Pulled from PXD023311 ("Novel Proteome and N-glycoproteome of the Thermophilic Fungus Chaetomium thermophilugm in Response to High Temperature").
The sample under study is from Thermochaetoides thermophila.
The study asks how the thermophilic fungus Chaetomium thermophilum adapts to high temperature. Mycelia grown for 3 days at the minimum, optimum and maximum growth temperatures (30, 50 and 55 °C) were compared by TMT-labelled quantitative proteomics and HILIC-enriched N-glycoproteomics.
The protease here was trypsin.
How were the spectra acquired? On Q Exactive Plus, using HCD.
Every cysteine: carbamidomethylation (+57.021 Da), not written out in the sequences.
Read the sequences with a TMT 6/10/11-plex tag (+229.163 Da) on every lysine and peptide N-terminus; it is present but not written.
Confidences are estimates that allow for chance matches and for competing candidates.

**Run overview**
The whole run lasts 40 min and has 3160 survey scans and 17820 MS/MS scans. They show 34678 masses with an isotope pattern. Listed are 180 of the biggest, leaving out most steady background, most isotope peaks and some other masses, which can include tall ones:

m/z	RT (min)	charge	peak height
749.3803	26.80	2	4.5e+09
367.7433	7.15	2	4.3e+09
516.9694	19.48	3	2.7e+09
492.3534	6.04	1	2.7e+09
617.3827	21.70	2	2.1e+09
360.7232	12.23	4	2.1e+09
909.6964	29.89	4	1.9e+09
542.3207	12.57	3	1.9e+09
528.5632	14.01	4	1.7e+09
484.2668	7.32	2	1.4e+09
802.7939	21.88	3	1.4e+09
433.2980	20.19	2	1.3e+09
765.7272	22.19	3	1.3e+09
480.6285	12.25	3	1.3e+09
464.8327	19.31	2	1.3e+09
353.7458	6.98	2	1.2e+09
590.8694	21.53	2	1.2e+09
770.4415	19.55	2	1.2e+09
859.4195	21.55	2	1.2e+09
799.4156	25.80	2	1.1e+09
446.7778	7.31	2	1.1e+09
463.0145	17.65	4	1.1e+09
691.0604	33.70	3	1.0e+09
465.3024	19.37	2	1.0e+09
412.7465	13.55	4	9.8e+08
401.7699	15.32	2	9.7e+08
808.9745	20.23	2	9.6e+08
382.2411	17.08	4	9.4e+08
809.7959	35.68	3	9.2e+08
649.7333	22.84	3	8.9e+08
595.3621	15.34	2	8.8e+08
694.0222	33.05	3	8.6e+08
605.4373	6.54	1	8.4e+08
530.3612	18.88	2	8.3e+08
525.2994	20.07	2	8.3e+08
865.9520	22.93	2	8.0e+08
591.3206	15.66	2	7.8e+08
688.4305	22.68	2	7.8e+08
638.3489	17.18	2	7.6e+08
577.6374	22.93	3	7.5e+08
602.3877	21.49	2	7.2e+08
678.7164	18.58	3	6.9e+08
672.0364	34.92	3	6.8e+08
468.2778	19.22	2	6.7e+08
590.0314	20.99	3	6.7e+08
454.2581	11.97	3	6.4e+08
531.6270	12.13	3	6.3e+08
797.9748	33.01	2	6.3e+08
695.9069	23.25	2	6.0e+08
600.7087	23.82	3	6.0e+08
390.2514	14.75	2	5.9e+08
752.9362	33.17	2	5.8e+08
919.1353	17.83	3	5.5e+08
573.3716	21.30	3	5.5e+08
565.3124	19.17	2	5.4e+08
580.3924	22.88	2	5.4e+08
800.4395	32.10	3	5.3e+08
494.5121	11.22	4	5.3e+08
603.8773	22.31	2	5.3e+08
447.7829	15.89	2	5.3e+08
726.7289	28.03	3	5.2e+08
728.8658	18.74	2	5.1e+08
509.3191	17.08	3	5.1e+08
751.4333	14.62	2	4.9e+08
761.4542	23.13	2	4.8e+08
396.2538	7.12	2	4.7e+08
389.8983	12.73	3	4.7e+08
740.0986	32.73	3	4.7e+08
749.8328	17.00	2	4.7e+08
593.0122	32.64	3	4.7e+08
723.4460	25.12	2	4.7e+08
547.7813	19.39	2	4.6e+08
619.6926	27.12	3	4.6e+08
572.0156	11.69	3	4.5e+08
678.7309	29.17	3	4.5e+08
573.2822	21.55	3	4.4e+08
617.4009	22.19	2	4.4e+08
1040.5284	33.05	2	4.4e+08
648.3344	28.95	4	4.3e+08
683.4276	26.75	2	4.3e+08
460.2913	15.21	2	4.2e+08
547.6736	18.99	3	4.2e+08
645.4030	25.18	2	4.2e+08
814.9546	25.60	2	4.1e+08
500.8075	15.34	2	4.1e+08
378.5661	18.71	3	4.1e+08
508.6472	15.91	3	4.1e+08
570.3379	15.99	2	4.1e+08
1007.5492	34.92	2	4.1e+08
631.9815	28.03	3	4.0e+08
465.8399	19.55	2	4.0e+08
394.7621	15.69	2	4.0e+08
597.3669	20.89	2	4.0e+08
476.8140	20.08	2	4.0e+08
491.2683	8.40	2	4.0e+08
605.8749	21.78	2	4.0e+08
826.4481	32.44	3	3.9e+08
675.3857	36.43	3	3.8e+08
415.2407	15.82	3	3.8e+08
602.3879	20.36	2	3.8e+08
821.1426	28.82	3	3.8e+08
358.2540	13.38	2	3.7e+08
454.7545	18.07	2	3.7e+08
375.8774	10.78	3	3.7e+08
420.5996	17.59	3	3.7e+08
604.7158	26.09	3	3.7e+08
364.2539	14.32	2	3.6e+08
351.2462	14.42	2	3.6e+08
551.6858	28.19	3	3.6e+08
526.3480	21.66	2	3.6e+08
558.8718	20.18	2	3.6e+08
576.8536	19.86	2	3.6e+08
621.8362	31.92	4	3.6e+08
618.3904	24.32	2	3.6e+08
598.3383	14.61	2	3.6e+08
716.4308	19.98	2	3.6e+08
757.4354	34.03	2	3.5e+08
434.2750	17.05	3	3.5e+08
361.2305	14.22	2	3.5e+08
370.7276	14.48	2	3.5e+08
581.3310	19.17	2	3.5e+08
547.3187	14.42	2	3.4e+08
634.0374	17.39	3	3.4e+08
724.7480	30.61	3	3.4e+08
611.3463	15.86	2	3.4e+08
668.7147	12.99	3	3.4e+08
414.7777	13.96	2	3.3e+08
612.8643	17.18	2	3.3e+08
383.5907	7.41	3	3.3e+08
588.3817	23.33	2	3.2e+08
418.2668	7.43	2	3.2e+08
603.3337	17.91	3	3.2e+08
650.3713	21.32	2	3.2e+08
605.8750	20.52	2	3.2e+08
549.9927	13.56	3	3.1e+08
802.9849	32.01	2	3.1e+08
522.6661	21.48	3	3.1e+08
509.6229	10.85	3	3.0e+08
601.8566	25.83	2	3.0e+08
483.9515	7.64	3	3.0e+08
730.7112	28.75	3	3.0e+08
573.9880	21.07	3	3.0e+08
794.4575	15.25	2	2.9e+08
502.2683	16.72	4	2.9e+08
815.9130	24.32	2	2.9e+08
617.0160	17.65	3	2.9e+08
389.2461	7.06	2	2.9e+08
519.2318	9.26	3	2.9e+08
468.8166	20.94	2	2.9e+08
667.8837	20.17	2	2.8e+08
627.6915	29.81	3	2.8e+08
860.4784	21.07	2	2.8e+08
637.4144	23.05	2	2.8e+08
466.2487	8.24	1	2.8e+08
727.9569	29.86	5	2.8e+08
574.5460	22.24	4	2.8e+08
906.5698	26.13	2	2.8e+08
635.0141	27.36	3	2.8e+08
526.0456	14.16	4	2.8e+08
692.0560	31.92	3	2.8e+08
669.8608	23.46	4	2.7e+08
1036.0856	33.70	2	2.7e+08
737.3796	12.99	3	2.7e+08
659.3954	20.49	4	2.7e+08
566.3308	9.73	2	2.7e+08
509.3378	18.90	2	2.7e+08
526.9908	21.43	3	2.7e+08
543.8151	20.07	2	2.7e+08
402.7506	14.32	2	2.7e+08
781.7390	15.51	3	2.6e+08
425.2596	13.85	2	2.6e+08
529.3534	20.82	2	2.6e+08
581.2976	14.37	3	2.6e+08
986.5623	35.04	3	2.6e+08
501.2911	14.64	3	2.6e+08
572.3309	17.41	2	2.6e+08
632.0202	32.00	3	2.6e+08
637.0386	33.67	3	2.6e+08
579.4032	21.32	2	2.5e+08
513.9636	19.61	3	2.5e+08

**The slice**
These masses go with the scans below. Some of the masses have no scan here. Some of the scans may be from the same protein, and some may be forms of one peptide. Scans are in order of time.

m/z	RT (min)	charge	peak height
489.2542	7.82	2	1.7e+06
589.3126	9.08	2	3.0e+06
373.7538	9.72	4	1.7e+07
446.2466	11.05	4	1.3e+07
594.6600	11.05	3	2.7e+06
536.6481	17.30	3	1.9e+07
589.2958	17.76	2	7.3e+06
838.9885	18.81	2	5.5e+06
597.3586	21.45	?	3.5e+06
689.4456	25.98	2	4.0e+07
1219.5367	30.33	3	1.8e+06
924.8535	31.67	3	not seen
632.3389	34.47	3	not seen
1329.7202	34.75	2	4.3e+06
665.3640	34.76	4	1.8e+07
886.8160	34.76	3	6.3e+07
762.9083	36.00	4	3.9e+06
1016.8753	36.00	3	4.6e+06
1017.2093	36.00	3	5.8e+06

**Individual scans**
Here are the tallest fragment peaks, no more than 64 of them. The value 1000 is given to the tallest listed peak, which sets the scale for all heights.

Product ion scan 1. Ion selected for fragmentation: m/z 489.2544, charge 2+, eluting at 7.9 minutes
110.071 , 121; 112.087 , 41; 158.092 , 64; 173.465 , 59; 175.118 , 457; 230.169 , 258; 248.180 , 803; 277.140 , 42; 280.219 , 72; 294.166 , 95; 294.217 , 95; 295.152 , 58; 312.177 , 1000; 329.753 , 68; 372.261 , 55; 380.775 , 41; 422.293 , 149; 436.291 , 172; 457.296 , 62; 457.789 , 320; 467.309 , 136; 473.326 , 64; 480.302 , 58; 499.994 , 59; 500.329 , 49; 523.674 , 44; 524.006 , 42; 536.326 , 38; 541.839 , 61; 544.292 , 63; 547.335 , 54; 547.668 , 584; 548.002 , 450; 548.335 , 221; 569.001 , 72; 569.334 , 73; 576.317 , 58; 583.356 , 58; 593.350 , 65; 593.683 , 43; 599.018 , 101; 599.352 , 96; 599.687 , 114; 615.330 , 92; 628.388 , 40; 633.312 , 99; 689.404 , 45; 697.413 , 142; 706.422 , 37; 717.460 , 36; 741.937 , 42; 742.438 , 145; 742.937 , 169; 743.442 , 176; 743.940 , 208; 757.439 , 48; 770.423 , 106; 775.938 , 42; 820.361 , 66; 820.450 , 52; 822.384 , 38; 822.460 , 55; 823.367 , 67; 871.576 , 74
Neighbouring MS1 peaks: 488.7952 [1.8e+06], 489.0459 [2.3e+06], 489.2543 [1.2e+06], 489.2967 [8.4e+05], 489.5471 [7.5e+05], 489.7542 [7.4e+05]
Plausible peptides:
* DAQAMGR (0.50)
* something else (0.50)
From: Oxidoreductase-like protein (CTHT_0050220, G0SBG8, Chaetomium thermophilum), if the peptide is right
Matched peaks:
- 112.087: immonium R-NH3
- 158.092: y1-NH3+
- 175.118: y1+
- 230.169: tag ion
- 544.292: b3+
- 615.330: b4+
- 633.312: y6+

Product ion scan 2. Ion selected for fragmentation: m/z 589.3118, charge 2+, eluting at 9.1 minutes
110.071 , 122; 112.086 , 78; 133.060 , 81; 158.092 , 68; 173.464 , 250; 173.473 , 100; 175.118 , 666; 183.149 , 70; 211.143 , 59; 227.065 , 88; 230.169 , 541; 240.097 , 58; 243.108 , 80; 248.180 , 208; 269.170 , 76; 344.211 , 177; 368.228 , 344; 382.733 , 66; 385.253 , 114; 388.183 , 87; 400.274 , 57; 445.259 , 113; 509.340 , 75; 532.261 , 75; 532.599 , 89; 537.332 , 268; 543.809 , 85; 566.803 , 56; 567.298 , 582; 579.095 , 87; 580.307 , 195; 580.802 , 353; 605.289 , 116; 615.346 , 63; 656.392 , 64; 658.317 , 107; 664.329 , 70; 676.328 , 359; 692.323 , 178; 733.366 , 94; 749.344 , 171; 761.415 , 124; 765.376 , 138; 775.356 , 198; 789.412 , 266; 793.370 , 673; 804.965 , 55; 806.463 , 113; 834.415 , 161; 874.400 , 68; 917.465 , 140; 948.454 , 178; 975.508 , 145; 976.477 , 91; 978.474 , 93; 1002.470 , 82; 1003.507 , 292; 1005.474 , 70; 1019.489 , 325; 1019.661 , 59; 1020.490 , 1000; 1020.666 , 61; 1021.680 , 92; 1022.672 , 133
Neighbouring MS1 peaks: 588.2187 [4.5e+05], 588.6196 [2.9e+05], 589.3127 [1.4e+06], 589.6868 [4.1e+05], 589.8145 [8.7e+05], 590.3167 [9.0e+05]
Plausible peptides:
* NTCSTPLR (0.99)
From: DUF676 domain-containing protein (CTHT_0033670, G0S5U7, Chaetomium thermophilum)
Matched peaks:
- 112.086: immonium R-NH3
- 158.092: y1-NH3+
- 175.118: y1+
- 230.169: tag ion
- 344.211: b1+
- 368.228: y3-NH3+
- 385.253: y3+
- 445.259: b2+
- 580.307: prec-H2O++
- 580.802: prec-NH3++
- 605.289: b3+
- 664.329: a4+
- 692.323: b4+
- 733.366: y6+
- 765.376: a5+
- 775.356: b5-H2O+
- 793.370: b5+
- 834.415: y7+
- 975.508: a7+
- 1003.507: b7+

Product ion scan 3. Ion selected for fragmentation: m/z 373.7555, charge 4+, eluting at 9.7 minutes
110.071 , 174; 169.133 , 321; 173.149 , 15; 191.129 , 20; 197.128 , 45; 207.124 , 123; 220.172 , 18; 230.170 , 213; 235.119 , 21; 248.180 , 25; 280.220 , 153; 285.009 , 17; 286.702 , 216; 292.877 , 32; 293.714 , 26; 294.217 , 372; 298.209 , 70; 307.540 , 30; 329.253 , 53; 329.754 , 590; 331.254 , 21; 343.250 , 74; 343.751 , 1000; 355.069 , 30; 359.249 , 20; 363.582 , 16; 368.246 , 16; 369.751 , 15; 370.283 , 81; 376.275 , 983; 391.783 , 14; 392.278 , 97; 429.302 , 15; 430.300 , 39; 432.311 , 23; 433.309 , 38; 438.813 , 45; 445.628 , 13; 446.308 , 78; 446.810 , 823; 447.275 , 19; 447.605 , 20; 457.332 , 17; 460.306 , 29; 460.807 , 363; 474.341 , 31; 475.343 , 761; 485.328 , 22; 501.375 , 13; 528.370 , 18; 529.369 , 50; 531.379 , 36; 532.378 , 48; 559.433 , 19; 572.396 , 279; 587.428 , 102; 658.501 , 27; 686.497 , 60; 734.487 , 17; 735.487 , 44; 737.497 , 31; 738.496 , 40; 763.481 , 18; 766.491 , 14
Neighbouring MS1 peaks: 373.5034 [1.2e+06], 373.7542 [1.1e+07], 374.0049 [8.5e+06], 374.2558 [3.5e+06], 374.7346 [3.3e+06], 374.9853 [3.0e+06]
Plausible peptides:
* KVPHPVK (0.98)
From: Uncharacterized protein (CTHT_0039320, G0S3Y5, Chaetomium thermophilum)
Matched peaks:
- 110.071: immonium H
- 169.133: VP-CO internal
- 197.128: VP internal
- 207.124: PH-CO internal
- 230.170: tag ion
- 235.119: PH internal
- 286.702: y3++
- 294.217: b1++
- 307.540: b4+++
- 343.751: b2++
- 359.249: y1-NH3+
- 376.275: y1+
- 392.278: b3++
- 457.332: y2-H2O+
- 460.807: b4++
- 475.343: y2+
- 559.433: a1+
- 572.396: y3+
- 587.428: b1+
- 658.501: a2+
- 686.497: b2+

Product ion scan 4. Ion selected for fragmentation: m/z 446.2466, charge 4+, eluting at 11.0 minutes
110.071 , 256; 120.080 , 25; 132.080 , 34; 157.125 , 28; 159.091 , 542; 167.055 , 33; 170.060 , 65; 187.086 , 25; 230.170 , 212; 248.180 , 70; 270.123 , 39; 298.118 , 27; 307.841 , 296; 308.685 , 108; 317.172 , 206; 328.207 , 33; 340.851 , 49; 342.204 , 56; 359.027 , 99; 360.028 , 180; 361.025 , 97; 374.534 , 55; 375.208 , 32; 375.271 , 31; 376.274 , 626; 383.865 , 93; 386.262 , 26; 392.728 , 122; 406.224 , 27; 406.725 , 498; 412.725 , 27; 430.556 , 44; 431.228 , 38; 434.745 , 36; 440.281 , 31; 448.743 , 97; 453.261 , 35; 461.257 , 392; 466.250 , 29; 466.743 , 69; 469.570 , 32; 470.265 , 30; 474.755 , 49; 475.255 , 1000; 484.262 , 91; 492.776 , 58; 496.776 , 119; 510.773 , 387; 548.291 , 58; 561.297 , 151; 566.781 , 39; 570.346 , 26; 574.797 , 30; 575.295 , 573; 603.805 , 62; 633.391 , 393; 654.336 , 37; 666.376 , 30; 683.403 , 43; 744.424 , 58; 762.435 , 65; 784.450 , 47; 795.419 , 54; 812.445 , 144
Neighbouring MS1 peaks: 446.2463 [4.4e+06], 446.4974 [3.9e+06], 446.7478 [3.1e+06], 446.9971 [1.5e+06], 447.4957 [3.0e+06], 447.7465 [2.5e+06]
Plausible peptides:
* RAPEEHAEWAK (0.99)
From: Serine hydrolase domain-containing protein (CTHT_0010690, G0S0N8, Chaetomium thermophilum)
Matched peaks:
- 110.071: immonium H
- 159.091: immonium W
- 230.170: tag ion
- 308.685: y3-NH3++
- 317.172: b6+++
- 340.851: b7+++
- 342.204: b4++
- 376.274: y1+
- 383.865: b8+++
- 406.725: b5++
- 440.281: b2-NH3+
- 466.250: b6-H2O++
- 466.743: b6-NH3++
- 469.570: b10+++
- 475.255: b6++
- 510.773: b7++
- 566.781: b8-NH3++
- 575.295: b8++
- 633.391: y3+
- 654.336: y9-H2O++
- 666.376: b4-NH3+
- 683.403: b4+
- 744.424: y4-H2O+
- 762.435: y4+
- 784.450: a5+
- 795.419: b5-NH3+
- 812.445: b5+

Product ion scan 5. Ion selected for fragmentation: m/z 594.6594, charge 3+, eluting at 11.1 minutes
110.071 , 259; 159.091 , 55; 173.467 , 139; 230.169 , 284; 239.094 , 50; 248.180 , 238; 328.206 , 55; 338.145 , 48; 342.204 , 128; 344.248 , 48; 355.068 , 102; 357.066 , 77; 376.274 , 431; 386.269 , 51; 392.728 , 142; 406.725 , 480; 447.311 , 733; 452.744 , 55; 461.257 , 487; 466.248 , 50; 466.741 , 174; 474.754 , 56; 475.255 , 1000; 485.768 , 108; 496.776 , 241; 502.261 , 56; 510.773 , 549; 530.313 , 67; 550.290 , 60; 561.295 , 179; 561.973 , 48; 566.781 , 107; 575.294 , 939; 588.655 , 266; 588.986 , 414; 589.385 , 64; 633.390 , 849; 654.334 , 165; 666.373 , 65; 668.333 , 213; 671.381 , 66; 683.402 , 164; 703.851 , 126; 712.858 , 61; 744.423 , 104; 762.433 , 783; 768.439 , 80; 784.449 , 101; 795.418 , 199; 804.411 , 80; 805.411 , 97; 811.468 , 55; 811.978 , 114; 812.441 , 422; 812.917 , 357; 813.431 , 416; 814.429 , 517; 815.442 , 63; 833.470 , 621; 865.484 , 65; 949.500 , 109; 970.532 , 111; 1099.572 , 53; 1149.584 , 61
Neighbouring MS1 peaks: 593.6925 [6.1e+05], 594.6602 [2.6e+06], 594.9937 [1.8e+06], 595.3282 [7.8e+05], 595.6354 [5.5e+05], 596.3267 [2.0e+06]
The same neutral mass as scan 4, at another charge and at about the same time. The peaks in common include scan 4's b5+, b5++, b6++, b7++, b8++, y1+, y3+ and y4+.
Plausible peptides:
* RAPEEHAEWAK (0.99)
From: Serine hydrolase domain-containing protein (CTHT_0010690, G0S0N8, Chaetomium thermophilum)
Matched peaks:
- 110.071: immonium H
- 159.091: immonium W
- 230.169: tag ion
- 338.145: EHA internal
- 342.204: b4++
- 376.274: y1+
- 386.269: b1+
- 406.725: b5++
- 447.311: y2+
- 466.248: b6-H2O++
- 466.741: b6-NH3++
- 475.255: b6++
- 485.768: y6++
- 502.261: b7-NH3++
- 510.773: b7++
- 550.290: y7++
- 566.781: b8-NH3++
- 575.294: b8++
- 588.655: prec-H2O+++
- 588.986: prec-NH3+++
- 633.390: y3+
- 654.334: y9-H2O++
- 666.373: b4-NH3+
- 668.333: b9++
- 683.402: b4+
- 703.851: b10++
- 744.423: y4-H2O+
- 762.433: y4+
- 784.449: a5+
- 795.418: b5-NH3+
- 812.441: b5+
- 833.470: y5+
- 949.500: b6+
- 970.532: y6+
- 1099.572: y7+
- 1149.584: b8+

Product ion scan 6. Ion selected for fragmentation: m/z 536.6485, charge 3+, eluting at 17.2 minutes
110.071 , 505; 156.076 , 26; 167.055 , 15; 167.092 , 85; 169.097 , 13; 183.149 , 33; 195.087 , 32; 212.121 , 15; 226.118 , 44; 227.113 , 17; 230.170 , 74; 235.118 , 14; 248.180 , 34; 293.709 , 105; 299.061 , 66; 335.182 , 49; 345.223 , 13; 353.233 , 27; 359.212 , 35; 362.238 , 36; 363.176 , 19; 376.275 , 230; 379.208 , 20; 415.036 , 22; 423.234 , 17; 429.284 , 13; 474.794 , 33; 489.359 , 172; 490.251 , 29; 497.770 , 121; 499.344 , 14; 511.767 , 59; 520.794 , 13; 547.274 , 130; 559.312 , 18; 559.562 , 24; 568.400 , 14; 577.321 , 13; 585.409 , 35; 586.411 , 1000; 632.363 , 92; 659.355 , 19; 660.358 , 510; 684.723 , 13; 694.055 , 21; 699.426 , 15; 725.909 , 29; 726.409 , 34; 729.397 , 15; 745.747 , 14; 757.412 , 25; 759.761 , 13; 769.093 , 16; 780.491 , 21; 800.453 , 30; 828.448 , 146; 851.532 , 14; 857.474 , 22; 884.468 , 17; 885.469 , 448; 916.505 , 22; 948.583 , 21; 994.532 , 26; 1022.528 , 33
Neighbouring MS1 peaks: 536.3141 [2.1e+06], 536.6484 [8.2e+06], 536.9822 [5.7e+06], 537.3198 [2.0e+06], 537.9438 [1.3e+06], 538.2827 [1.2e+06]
Plausible peptides:
* EMGLPAGHPLK (0.99)
From: Histidine--tRNA ligase, mitochondrial (CTHT_0057790, G0SCM8, Chaetomium thermophilum)
Matched peaks:
- 110.071: immonium H
- 167.092: GH-CO internal
- 169.097: PA internal
- 195.087: GH internal
- 226.118: PAG internal
- 230.170: tag ion
- 235.118: HP internal
- 293.709: y3++
- 359.212: b1+
- 362.238: y4++
- 363.176: PAGH internal
- 376.275: y1+
- 474.794: y7++
- 489.359: y2+
- 490.251: b2+
- 511.767: b8++
- 547.274: b3+
- 568.400: y3-H2O+
- 586.411: y3+
- 632.363: a4+
- 660.358: b4+
- 757.412: b5+
- 780.491: y5+
- 800.453: a6+
- 828.448: b6+
- 851.532: y6+
- 857.474: a7+
- 885.469: b7+
- 948.583: y7+
- 994.532: a8+
- 1022.528: b8+

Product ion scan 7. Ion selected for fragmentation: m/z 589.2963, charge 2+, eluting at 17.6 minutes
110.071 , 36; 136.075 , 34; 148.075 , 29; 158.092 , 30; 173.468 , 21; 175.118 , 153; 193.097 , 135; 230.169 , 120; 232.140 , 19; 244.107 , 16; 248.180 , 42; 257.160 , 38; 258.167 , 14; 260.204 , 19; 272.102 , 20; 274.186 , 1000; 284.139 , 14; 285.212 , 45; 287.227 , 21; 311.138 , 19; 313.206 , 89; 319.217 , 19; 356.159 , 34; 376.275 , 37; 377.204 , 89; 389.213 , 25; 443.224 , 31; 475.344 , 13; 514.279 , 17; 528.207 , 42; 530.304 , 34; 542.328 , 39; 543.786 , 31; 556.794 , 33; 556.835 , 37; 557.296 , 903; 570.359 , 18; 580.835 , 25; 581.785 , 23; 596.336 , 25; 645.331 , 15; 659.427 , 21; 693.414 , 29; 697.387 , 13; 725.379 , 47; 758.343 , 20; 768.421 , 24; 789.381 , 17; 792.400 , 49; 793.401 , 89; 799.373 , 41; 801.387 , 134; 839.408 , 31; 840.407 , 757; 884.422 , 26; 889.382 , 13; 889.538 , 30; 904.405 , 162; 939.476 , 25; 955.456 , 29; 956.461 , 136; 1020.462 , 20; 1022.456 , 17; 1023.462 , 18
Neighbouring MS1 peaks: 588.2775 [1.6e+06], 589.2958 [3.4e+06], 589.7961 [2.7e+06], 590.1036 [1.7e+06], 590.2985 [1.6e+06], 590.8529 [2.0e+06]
Plausible peptides:
* M[Oxidation]PWEDVR (0.95)
From: Histidine--tRNA ligase, mitochondrial (CTHT_0057790, G0SCM8, Chaetomium thermophilum)
Matched peaks:
- 158.092: y1-NH3+
- 175.118: y1+
- 230.169: tag ion
- 257.160: y2-NH3+
- 274.186: y2+
- 377.204: b1+
- 389.213: y3+
- 528.207: PWED internal
- 557.296: prec-CH4SO++
- 596.336: b3-CH4SO+
- 725.379: b4-CH4SO+
- 789.381: b4+
- 801.387: y6+
- 840.407: b5-CH4SO+
- 904.405: b5+
- 939.476: b6-CH4SO+

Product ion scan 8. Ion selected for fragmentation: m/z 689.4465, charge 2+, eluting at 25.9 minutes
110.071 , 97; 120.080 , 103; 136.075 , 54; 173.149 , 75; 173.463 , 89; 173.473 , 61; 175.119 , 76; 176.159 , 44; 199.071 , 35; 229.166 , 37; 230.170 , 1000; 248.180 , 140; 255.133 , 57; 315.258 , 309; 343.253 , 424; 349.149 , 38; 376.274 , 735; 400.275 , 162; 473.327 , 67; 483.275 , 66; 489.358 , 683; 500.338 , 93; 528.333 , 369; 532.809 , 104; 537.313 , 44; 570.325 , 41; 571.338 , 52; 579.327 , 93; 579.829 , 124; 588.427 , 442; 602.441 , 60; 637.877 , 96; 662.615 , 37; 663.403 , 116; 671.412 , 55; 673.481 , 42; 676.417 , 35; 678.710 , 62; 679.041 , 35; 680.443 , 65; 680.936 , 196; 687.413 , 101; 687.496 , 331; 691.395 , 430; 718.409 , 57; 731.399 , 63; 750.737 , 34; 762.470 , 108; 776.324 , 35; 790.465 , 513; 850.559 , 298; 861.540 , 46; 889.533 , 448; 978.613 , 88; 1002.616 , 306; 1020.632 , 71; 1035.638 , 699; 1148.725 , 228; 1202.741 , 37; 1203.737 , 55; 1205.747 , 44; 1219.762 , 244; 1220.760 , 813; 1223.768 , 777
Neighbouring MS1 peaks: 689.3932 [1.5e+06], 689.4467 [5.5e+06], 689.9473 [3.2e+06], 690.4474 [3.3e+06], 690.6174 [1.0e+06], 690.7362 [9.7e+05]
Plausible peptides:
* IGQYVVLK (0.99)
From: Histidine--tRNA ligase, mitochondrial (CTHT_0057790, G0SCM8, Chaetomium thermophilum)
Matched peaks:
- 136.075: immonium Y
- 230.170: tag ion
- 315.258: a1+
- 343.253: b1+
- 349.149: GQY internal
- 376.274: y1+
- 400.275: b2+
- 489.358: y2+
- 500.338: a3+
- 528.333: b3+
- 588.427: y3+
- 663.403: a4+
- 680.443: prec-H2O++
- 680.936: prec-NH3++
- 687.496: y4+
- 691.395: b4+
- 762.470: a5+
- 790.465: b5+
- 850.559: y5+
- 861.540: a6+
- 889.533: b6+
- 978.613: y6+
- 1002.616: b7+
- 1035.638: y7+

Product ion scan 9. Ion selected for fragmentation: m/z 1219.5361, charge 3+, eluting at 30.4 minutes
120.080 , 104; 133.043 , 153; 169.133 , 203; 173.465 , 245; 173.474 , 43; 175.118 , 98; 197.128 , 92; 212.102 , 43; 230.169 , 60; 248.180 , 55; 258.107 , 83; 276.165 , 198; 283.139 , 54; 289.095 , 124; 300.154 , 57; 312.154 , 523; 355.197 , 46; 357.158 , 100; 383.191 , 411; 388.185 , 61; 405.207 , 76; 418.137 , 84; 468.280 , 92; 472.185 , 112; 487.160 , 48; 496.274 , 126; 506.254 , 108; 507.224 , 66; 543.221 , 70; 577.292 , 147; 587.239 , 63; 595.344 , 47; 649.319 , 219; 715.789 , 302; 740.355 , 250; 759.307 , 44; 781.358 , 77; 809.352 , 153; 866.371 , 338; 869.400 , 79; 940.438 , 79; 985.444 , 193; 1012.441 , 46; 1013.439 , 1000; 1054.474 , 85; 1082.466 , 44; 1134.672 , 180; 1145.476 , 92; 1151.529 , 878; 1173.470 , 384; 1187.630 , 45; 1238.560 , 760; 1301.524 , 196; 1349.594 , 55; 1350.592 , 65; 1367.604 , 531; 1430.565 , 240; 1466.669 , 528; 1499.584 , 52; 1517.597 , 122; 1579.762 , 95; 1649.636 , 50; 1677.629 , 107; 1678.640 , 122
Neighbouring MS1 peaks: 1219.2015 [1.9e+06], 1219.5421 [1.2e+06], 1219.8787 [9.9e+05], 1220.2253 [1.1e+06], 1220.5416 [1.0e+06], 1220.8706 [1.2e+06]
Plausible peptides:
* CIYCGFCQESCPVDAIVESPNAEYATETR selected as M+1 (0.98)
From: Oxidoreductase-like protein (CTHT_0050220, G0SBG8, Chaetomium thermophilum)
Matched peaks:
- 120.080: immonium F
- 133.043: immonium C(cam)
- 169.133: PV-CO internal
- 175.118: y1+
- 197.128: PV internal
- 212.102: PN internal
- 230.169: tag ion
- 258.107: QE internal
- 276.165: y2+
- 283.139: PNA internal
- 289.095: CQ internal
- 300.154: DAI internal
- 312.154: PVD internal
- 357.158: CPV internal
- 383.191: PVDA internal
- 388.185: y3-NH3+
- 405.207: y3+
- 418.137: CQE internal
- 472.185: CPVD internal
- 496.274: PVDAI internal
- 506.254: y4+
- 577.292: y5+
- 595.344: PVDAIV internal
- 740.355: y6+
- 869.400: y7+
- 940.438: y8+
- 1054.474: y9+
- 1151.529: y10+
- 1238.560: y11+
- 1301.524: b8-NH3+
- 1349.594: y12-H2O+
- 1350.592: y12-H2O+ iso1
- 1367.604: y12+
- 1430.565: b9-NH3+
- 1466.669: y13+
- 1517.597: b10-NH3+
- 1579.762: y14+
- 1677.629: b11-NH3+
- 1678.640: b11-NH3+ iso1

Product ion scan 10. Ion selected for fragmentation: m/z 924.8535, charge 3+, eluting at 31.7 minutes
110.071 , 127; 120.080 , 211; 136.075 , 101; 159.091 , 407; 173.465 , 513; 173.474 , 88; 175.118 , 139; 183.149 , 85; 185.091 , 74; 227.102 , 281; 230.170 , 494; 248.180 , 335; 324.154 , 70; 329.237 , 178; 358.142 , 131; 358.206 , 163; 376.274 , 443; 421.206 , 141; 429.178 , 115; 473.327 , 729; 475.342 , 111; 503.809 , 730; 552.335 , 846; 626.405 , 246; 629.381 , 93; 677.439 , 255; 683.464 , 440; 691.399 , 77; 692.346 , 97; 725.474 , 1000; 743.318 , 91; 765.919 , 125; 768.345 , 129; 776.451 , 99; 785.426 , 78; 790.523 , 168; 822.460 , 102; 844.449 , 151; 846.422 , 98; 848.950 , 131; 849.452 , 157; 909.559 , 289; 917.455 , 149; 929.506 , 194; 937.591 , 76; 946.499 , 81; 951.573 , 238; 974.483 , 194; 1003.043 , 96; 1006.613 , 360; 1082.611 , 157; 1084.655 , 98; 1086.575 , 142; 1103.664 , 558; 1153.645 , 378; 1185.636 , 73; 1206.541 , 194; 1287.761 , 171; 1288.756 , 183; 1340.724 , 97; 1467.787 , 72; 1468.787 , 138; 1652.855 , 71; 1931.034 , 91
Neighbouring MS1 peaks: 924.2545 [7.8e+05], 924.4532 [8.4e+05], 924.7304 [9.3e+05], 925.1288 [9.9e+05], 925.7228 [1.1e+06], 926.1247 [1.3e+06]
Plausible peptides:
* VPTVVPEMAW[Oxidation]QPSPPPEPLPK selected as M+2 (0.90)
From: Uncharacterized protein (CTHT_0039320, G0S3Y5, Chaetomium thermophilum)
Matched peaks:
- 159.091: immonium W
- 185.091: PS internal
- 227.102: PE internal
- 230.170: tag ion
- 324.154: PPE internal
- 329.237: b1+
- 358.142: PEM internal
- 376.274: y1+
- 421.206: PPPE internal
- 429.178: PEMA internal
- 473.327: y2+
- 503.809: y7++
- 552.335: y8++
- 626.405: b4+
- 683.464: y4+
- 725.474: b5+
- 909.559: y6+
- 951.573: b7+
- 1006.613: y7+
- 1082.611: b8+
- 1103.664: y8+
- 1153.645: b9+

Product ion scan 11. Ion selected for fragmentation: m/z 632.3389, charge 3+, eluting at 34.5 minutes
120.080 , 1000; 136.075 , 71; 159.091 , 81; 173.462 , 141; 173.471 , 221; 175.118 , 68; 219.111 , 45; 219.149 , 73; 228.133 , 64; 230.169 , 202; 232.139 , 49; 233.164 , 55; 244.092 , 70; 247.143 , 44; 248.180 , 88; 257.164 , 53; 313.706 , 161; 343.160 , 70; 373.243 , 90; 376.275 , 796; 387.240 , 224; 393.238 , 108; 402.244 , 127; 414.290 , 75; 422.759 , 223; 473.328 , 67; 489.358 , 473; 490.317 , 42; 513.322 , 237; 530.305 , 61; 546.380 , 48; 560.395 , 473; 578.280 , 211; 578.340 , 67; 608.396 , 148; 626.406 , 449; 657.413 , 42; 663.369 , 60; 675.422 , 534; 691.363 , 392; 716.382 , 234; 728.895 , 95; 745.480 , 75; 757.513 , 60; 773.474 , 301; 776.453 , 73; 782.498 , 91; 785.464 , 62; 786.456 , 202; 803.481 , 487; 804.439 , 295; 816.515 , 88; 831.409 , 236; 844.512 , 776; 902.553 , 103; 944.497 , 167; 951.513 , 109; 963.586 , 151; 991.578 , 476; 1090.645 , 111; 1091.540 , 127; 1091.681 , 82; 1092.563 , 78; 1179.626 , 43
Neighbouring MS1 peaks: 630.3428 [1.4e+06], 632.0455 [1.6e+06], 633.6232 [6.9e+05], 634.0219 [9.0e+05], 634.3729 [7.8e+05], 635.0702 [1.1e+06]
Plausible peptides:
* TSCLLFLDWQGLGR (0.99)
From: DUF676 domain-containing protein (CTHT_0033670, G0S5U7, Chaetomium thermophilum)
Matched peaks:
- 120.080: immonium F
- 159.091: immonium W
- 175.118: y1+
- 228.133: GLG internal
- 230.169: tag ion
- 232.139: y2+
- 402.244: y4+
- 530.305: y5+
- 578.280: b3+
- 663.369: a4+
- 691.363: b4+
- 716.382: y6+
- 776.453: a5+
- 804.439: b5+
- 831.409: y7+
- 944.497: y8+
- 951.513: b6+
- 1179.626: b8+

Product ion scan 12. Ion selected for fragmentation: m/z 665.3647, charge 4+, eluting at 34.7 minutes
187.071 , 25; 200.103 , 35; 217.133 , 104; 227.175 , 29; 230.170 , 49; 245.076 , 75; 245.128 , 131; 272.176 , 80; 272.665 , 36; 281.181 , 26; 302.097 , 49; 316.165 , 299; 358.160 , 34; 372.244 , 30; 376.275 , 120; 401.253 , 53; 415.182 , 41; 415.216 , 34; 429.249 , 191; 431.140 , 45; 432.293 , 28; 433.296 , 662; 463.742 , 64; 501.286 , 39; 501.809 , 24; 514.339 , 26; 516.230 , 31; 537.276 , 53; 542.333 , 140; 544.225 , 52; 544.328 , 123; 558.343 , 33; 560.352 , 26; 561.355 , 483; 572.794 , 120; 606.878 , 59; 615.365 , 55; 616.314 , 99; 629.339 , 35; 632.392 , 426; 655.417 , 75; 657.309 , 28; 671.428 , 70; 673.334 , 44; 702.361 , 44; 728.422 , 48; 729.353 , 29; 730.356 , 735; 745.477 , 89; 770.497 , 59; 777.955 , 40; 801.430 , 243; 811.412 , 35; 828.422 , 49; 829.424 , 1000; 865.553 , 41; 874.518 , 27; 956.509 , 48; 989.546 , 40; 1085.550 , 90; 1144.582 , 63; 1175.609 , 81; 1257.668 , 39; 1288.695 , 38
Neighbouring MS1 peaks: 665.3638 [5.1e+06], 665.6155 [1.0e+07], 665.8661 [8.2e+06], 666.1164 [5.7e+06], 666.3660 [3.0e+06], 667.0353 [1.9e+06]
Plausible peptides:
* AAEDGGVPFALILGEDELAQGK (0.99)
From: Histidine--tRNA ligase, mitochondrial (CTHT_0057790, G0SCM8, Chaetomium thermophilum)
Matched peaks:
- 187.071: GE internal
- 200.103: AQ internal
- 217.133: PF-CO internal
- 227.175: LI internal
- 230.170: tag ion
- 245.076: ED internal
- 245.128: PF internal
- 272.665: y3-NH3++
- 281.181: y3++
- 302.097: EDG internal
- 316.165: PFA internal
- 358.160: DEL internal
- 372.244: b2+
- 376.275: y1+
- 415.182: LGED internal
- 429.249: y6-NH3++
- 431.140: GEDE internal
- 433.296: y2+
- 501.286: b3+
- 542.333: PFALI internal
- 544.328: y3-NH3+
- 561.355: y3+
- 615.365: y4-NH3+
- 616.314: b4+
- 632.392: y4+
- 655.417: PFALIL internal
- 673.334: b5+
- 702.361: a6+
- 730.356: b6+
- 745.477: y5+
- 801.430: a7+
- 811.412: b7-H2O+
- 829.424: b7+
- 874.518: y6+
- 989.546: y7+
- 1144.582: b10+
- 1175.609: y9+
- 1257.668: b11+
- 1288.695: y10+

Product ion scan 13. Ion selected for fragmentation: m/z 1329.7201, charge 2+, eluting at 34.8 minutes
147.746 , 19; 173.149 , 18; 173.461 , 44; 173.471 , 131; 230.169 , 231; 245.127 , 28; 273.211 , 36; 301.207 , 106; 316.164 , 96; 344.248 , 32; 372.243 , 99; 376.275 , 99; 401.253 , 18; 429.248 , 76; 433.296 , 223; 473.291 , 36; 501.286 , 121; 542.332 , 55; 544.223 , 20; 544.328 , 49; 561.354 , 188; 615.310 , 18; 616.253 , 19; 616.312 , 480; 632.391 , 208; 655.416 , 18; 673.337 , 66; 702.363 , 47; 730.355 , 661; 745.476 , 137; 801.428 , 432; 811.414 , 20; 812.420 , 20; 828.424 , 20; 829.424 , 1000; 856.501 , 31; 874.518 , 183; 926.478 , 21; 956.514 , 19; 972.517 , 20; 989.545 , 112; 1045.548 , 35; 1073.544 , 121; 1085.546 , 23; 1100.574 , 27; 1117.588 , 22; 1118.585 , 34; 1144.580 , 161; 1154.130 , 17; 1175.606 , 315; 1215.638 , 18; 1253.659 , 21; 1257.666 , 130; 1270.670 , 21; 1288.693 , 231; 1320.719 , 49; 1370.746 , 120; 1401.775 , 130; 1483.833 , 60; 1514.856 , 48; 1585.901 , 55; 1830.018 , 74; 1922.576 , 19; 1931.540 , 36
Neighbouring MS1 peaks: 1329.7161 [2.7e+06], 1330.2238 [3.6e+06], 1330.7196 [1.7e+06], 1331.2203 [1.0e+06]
The same neutral mass as scan 12, at another charge and at about the same time. The peaks in common include scan 12's y2+, y3+, y4+, y5+, y6+, y7+, y9+ and y10+.
Plausible peptides:
* AAEDGGVPFALILGEDELAQGK (0.99)
From: Histidine--tRNA ligase, mitochondrial (CTHT_0057790, G0SCM8, Chaetomium thermophilum)
Matched peaks:
- 230.169: tag ion
- 245.127: PF internal
- 273.211: a1+
- 301.207: b1+
- 316.164: PFA internal
- 344.248: a2+
- 372.243: b2+
- 376.275: y1+
- 429.248: PFAL internal
- 433.296: y2+
- 473.291: a3+
- 501.286: b3+
- 542.332: PFALI internal
- 544.328: y3-NH3+
- 561.354: y3+
- 616.312: b4+
- 632.391: y4+
- 655.416: PFALIL internal
- 673.337: b5+
- 702.363: a6+
- 730.355: b6+
- 745.476: y5+
- 801.428: a7+
- 811.414: b7-H2O+
- 812.420: b7-H2O+ iso1
- 829.424: b7+
- 856.501: y6-H2O+
- 874.518: y6+
- 926.478: b8+
- 972.517: y7-NH3+
- 989.545: y7+
- 1045.548: a9+
- 1073.544: b9+
- 1100.574: y8-H2O+
- 1118.585: y8+
- 1144.580: b10+
- 1175.606: y9+
- 1257.666: b11+
- 1270.670: y10-H2O+
- 1288.693: y10+
- 1320.719: prec-H2O++
- 1370.746: b12+
- 1401.775: y11+
- 1483.833: b13+
- 1514.856: y12+
- 1585.901: y13+
- 1830.018: y15+

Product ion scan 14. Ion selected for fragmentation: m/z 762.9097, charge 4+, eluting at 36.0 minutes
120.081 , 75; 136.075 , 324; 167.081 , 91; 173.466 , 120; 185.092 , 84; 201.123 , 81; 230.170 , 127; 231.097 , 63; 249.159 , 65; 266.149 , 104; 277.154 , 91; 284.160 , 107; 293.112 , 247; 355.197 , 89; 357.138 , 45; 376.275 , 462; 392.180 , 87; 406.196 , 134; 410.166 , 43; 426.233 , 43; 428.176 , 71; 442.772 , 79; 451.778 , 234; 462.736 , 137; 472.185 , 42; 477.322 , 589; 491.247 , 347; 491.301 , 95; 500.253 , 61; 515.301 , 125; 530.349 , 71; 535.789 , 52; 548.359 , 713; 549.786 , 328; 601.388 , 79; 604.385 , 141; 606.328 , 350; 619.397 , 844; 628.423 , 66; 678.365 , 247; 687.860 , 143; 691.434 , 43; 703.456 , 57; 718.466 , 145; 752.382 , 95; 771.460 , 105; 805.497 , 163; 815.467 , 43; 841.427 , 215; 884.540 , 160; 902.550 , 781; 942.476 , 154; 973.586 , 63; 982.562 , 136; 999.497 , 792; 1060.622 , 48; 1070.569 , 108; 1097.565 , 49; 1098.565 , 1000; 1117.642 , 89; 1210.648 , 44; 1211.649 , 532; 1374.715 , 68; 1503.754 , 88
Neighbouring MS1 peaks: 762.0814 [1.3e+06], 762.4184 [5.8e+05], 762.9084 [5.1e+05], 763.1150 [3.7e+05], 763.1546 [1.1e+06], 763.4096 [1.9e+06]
Plausible peptides:
* GLDYYTGVIYEVVTEGSAPSVAATK (0.99)
From: Histidine--tRNA ligase, mitochondrial (CTHT_0057790, G0SCM8, Chaetomium thermophilum)
Matched peaks:
- 136.075: immonium Y
- 167.081: PS-H2O internal
- 185.092: PS internal
- 201.123: VT internal
- 230.170: tag ion
- 231.097: TE internal
- 249.159: IY-CO internal
- 266.149: PSV-H2O internal
- 277.154: IY internal
- 284.160: PSV internal
- 293.112: YE internal
- 355.197: APSV internal
- 376.275: y1+
- 392.180: LDY internal
- 406.196: IYE internal
- 426.233: PSVAA internal
- 442.772: y7-H2O++
- 451.778: y7++
- 477.322: y2+
- 491.247: YEVV internal
- 515.301: b3+
- 530.349: y3-H2O+
- 548.359: y3+
- 601.388: y4-H2O+
- 619.397: y4+
- 678.365: b4+
- 718.466: y5+
- 805.497: y6+
- 841.427: b5+
- 884.540: y7-H2O+
- 902.550: y7+
- 942.476: b6+
- 973.586: y8+
- 999.497: b7+
- 1060.622: y9+
- 1070.569: a8+
- 1098.565: b8+
- 1117.642: y10+
- 1211.649: b9+
- 1374.715: b10+
- 1503.754: b11+

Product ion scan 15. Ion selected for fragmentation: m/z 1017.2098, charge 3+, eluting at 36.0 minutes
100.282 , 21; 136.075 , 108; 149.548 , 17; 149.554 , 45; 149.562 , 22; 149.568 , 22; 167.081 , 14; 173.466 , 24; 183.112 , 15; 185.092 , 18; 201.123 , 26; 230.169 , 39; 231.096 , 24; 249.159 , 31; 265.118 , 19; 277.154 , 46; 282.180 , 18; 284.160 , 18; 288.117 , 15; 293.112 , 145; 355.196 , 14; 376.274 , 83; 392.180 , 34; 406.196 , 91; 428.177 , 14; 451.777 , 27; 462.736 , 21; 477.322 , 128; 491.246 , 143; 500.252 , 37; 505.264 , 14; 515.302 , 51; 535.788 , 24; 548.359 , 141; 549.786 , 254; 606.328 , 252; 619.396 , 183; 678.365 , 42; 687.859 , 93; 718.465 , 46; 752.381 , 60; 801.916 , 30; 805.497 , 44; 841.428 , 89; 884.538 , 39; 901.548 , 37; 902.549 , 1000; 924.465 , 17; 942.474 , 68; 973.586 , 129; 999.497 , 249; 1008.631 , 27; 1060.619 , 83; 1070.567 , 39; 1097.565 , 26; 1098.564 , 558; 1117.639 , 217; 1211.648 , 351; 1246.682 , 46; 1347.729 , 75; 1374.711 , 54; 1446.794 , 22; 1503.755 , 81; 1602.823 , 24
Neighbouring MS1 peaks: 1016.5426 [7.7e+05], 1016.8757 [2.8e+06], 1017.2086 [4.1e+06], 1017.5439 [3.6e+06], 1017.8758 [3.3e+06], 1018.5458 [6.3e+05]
Plausible peptides:
* GLDYYTGVIYEVVTEGSAPSVAATK selected as M+1 (0.99)
From: Histidine--tRNA ligase, mitochondrial (CTHT_0057790, G0SCM8, Chaetomium thermophilum)
Matched peaks:
- 136.075: immonium Y
- 167.081: PS-H2O internal
- 183.112: VT-H2O internal
- 185.092: PS internal
- 201.123: VT internal
- 230.169: tag ion
- 231.096: TE internal
- 249.159: IY-CO internal
- 265.118: YT internal
- 277.154: IY internal
- 284.160: PSV internal
- 288.117: TEG internal
- 293.112: YE internal
- 355.196: APSV internal
- 376.274: y1+
- 392.180: LDY internal
- 406.196: IYE internal
- 451.777: y7++
- 477.322: y2+
- 491.246: YEVV internal
- 505.264: VIYE internal
- 515.302: b3+
- 548.359: y3+
- 619.396: y4+
- 678.365: b4+
- 718.465: y5+
- 805.497: y6+
- 841.428: b5+
- 884.538: y7-H2O+
- 902.549: y7+
- 924.465: b6-H2O+
- 942.474: b6+
- 973.586: y8+
- 999.497: b7+
- 1060.619: y9+
- 1070.567: a8+
- 1098.564: b8+
- 1117.639: y10+
- 1211.648: b9+
- 1246.682: y11+
- 1347.729: y12+
- 1374.711: b10+
- 1446.794: y13+
- 1503.755: b11+
- 1602.823: b12+

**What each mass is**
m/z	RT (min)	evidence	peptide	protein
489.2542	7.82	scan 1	DAQAMGR (uncertain)	Oxidoreductase-like protein (G0SBG8), if the peptide is right
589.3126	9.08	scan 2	NTCSTPLR	DUF676 domain-containing protein (G0S5U7)
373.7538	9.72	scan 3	KVPHPVK	Uncharacterized protein (G0S3Y5)
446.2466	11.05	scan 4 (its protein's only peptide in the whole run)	RAPEEHAEWAK	Serine hydrolase domain-containing protein (G0S0N8) (rests on one peptide)
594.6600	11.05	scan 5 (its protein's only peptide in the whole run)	RAPEEHAEWAK	Serine hydrolase domain-containing protein (G0S0N8) (rests on one peptide)
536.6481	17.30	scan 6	EMGLPAGHPLK	Histidine--tRNA ligase, mitochondrial (G0SCM8)
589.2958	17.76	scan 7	M[Oxidation]PWEDVR	Histidine--tRNA ligase, mitochondrial (G0SCM8)
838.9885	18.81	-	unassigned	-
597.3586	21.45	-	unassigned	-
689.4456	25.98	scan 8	IGQYVVLK	Histidine--tRNA ligase, mitochondrial (G0SCM8)
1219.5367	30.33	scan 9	CIYCGFCQESCPVDAIVESPNAEYATETR selected as M+1	Oxidoreductase-like protein (G0SBG8)
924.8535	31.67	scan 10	VPTVVPEMAW[Oxidation]QPSPPPEPLPK selected as M+2	Uncharacterized protein (G0S3Y5)
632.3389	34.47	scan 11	TSCLLFLDWQGLGR	DUF676 domain-containing protein (G0S5U7)
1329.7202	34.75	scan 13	AAEDGGVPFALILGEDELAQGK	Histidine--tRNA ligase, mitochondrial (G0SCM8)
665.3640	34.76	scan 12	AAEDGGVPFALILGEDELAQGK	Histidine--tRNA ligase, mitochondrial (G0SCM8)
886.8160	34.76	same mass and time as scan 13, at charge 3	AAEDGGVPFALILGEDELAQGK	Histidine--tRNA ligase, mitochondrial (G0SCM8)
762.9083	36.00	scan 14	GLDYYTGVIYEVVTEGSAPSVAATK	Histidine--tRNA ligase, mitochondrial (G0SCM8)
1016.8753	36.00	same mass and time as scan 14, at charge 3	GLDYYTGVIYEVVTEGSAPSVAATK	Histidine--tRNA ligase, mitochondrial (G0SCM8)
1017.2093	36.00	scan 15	GLDYYTGVIYEVVTEGSAPSVAATK selected as M+1	Histidine--tRNA ligase, mitochondrial (G0SCM8)

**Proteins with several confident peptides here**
- Scans 2 and 11: 2 peptides of DUF676 domain-containing protein (CTHT_0033670, G0S5U7, Chaetomium thermophilum). These scans cover residues 42-49 and 591-604 of its 1154 residues.
- Scans 3 and 10: 2 peptides of Uncharacterized protein (CTHT_0039320, G0S3Y5, Chaetomium thermophilum). These scans cover residues 1087-1093 and 1149-1169 of its 1262 residues.
- Scans 6, 7, 8, 12, 13, 14 and 15: 5 peptides of Histidine--tRNA ligase, mitochondrial (CTHT_0057790, G0SCM8, Chaetomium thermophilum). These scans cover residues 196-202, 219-226, 279-303, 433-454 and 459-469 of its 520 residues.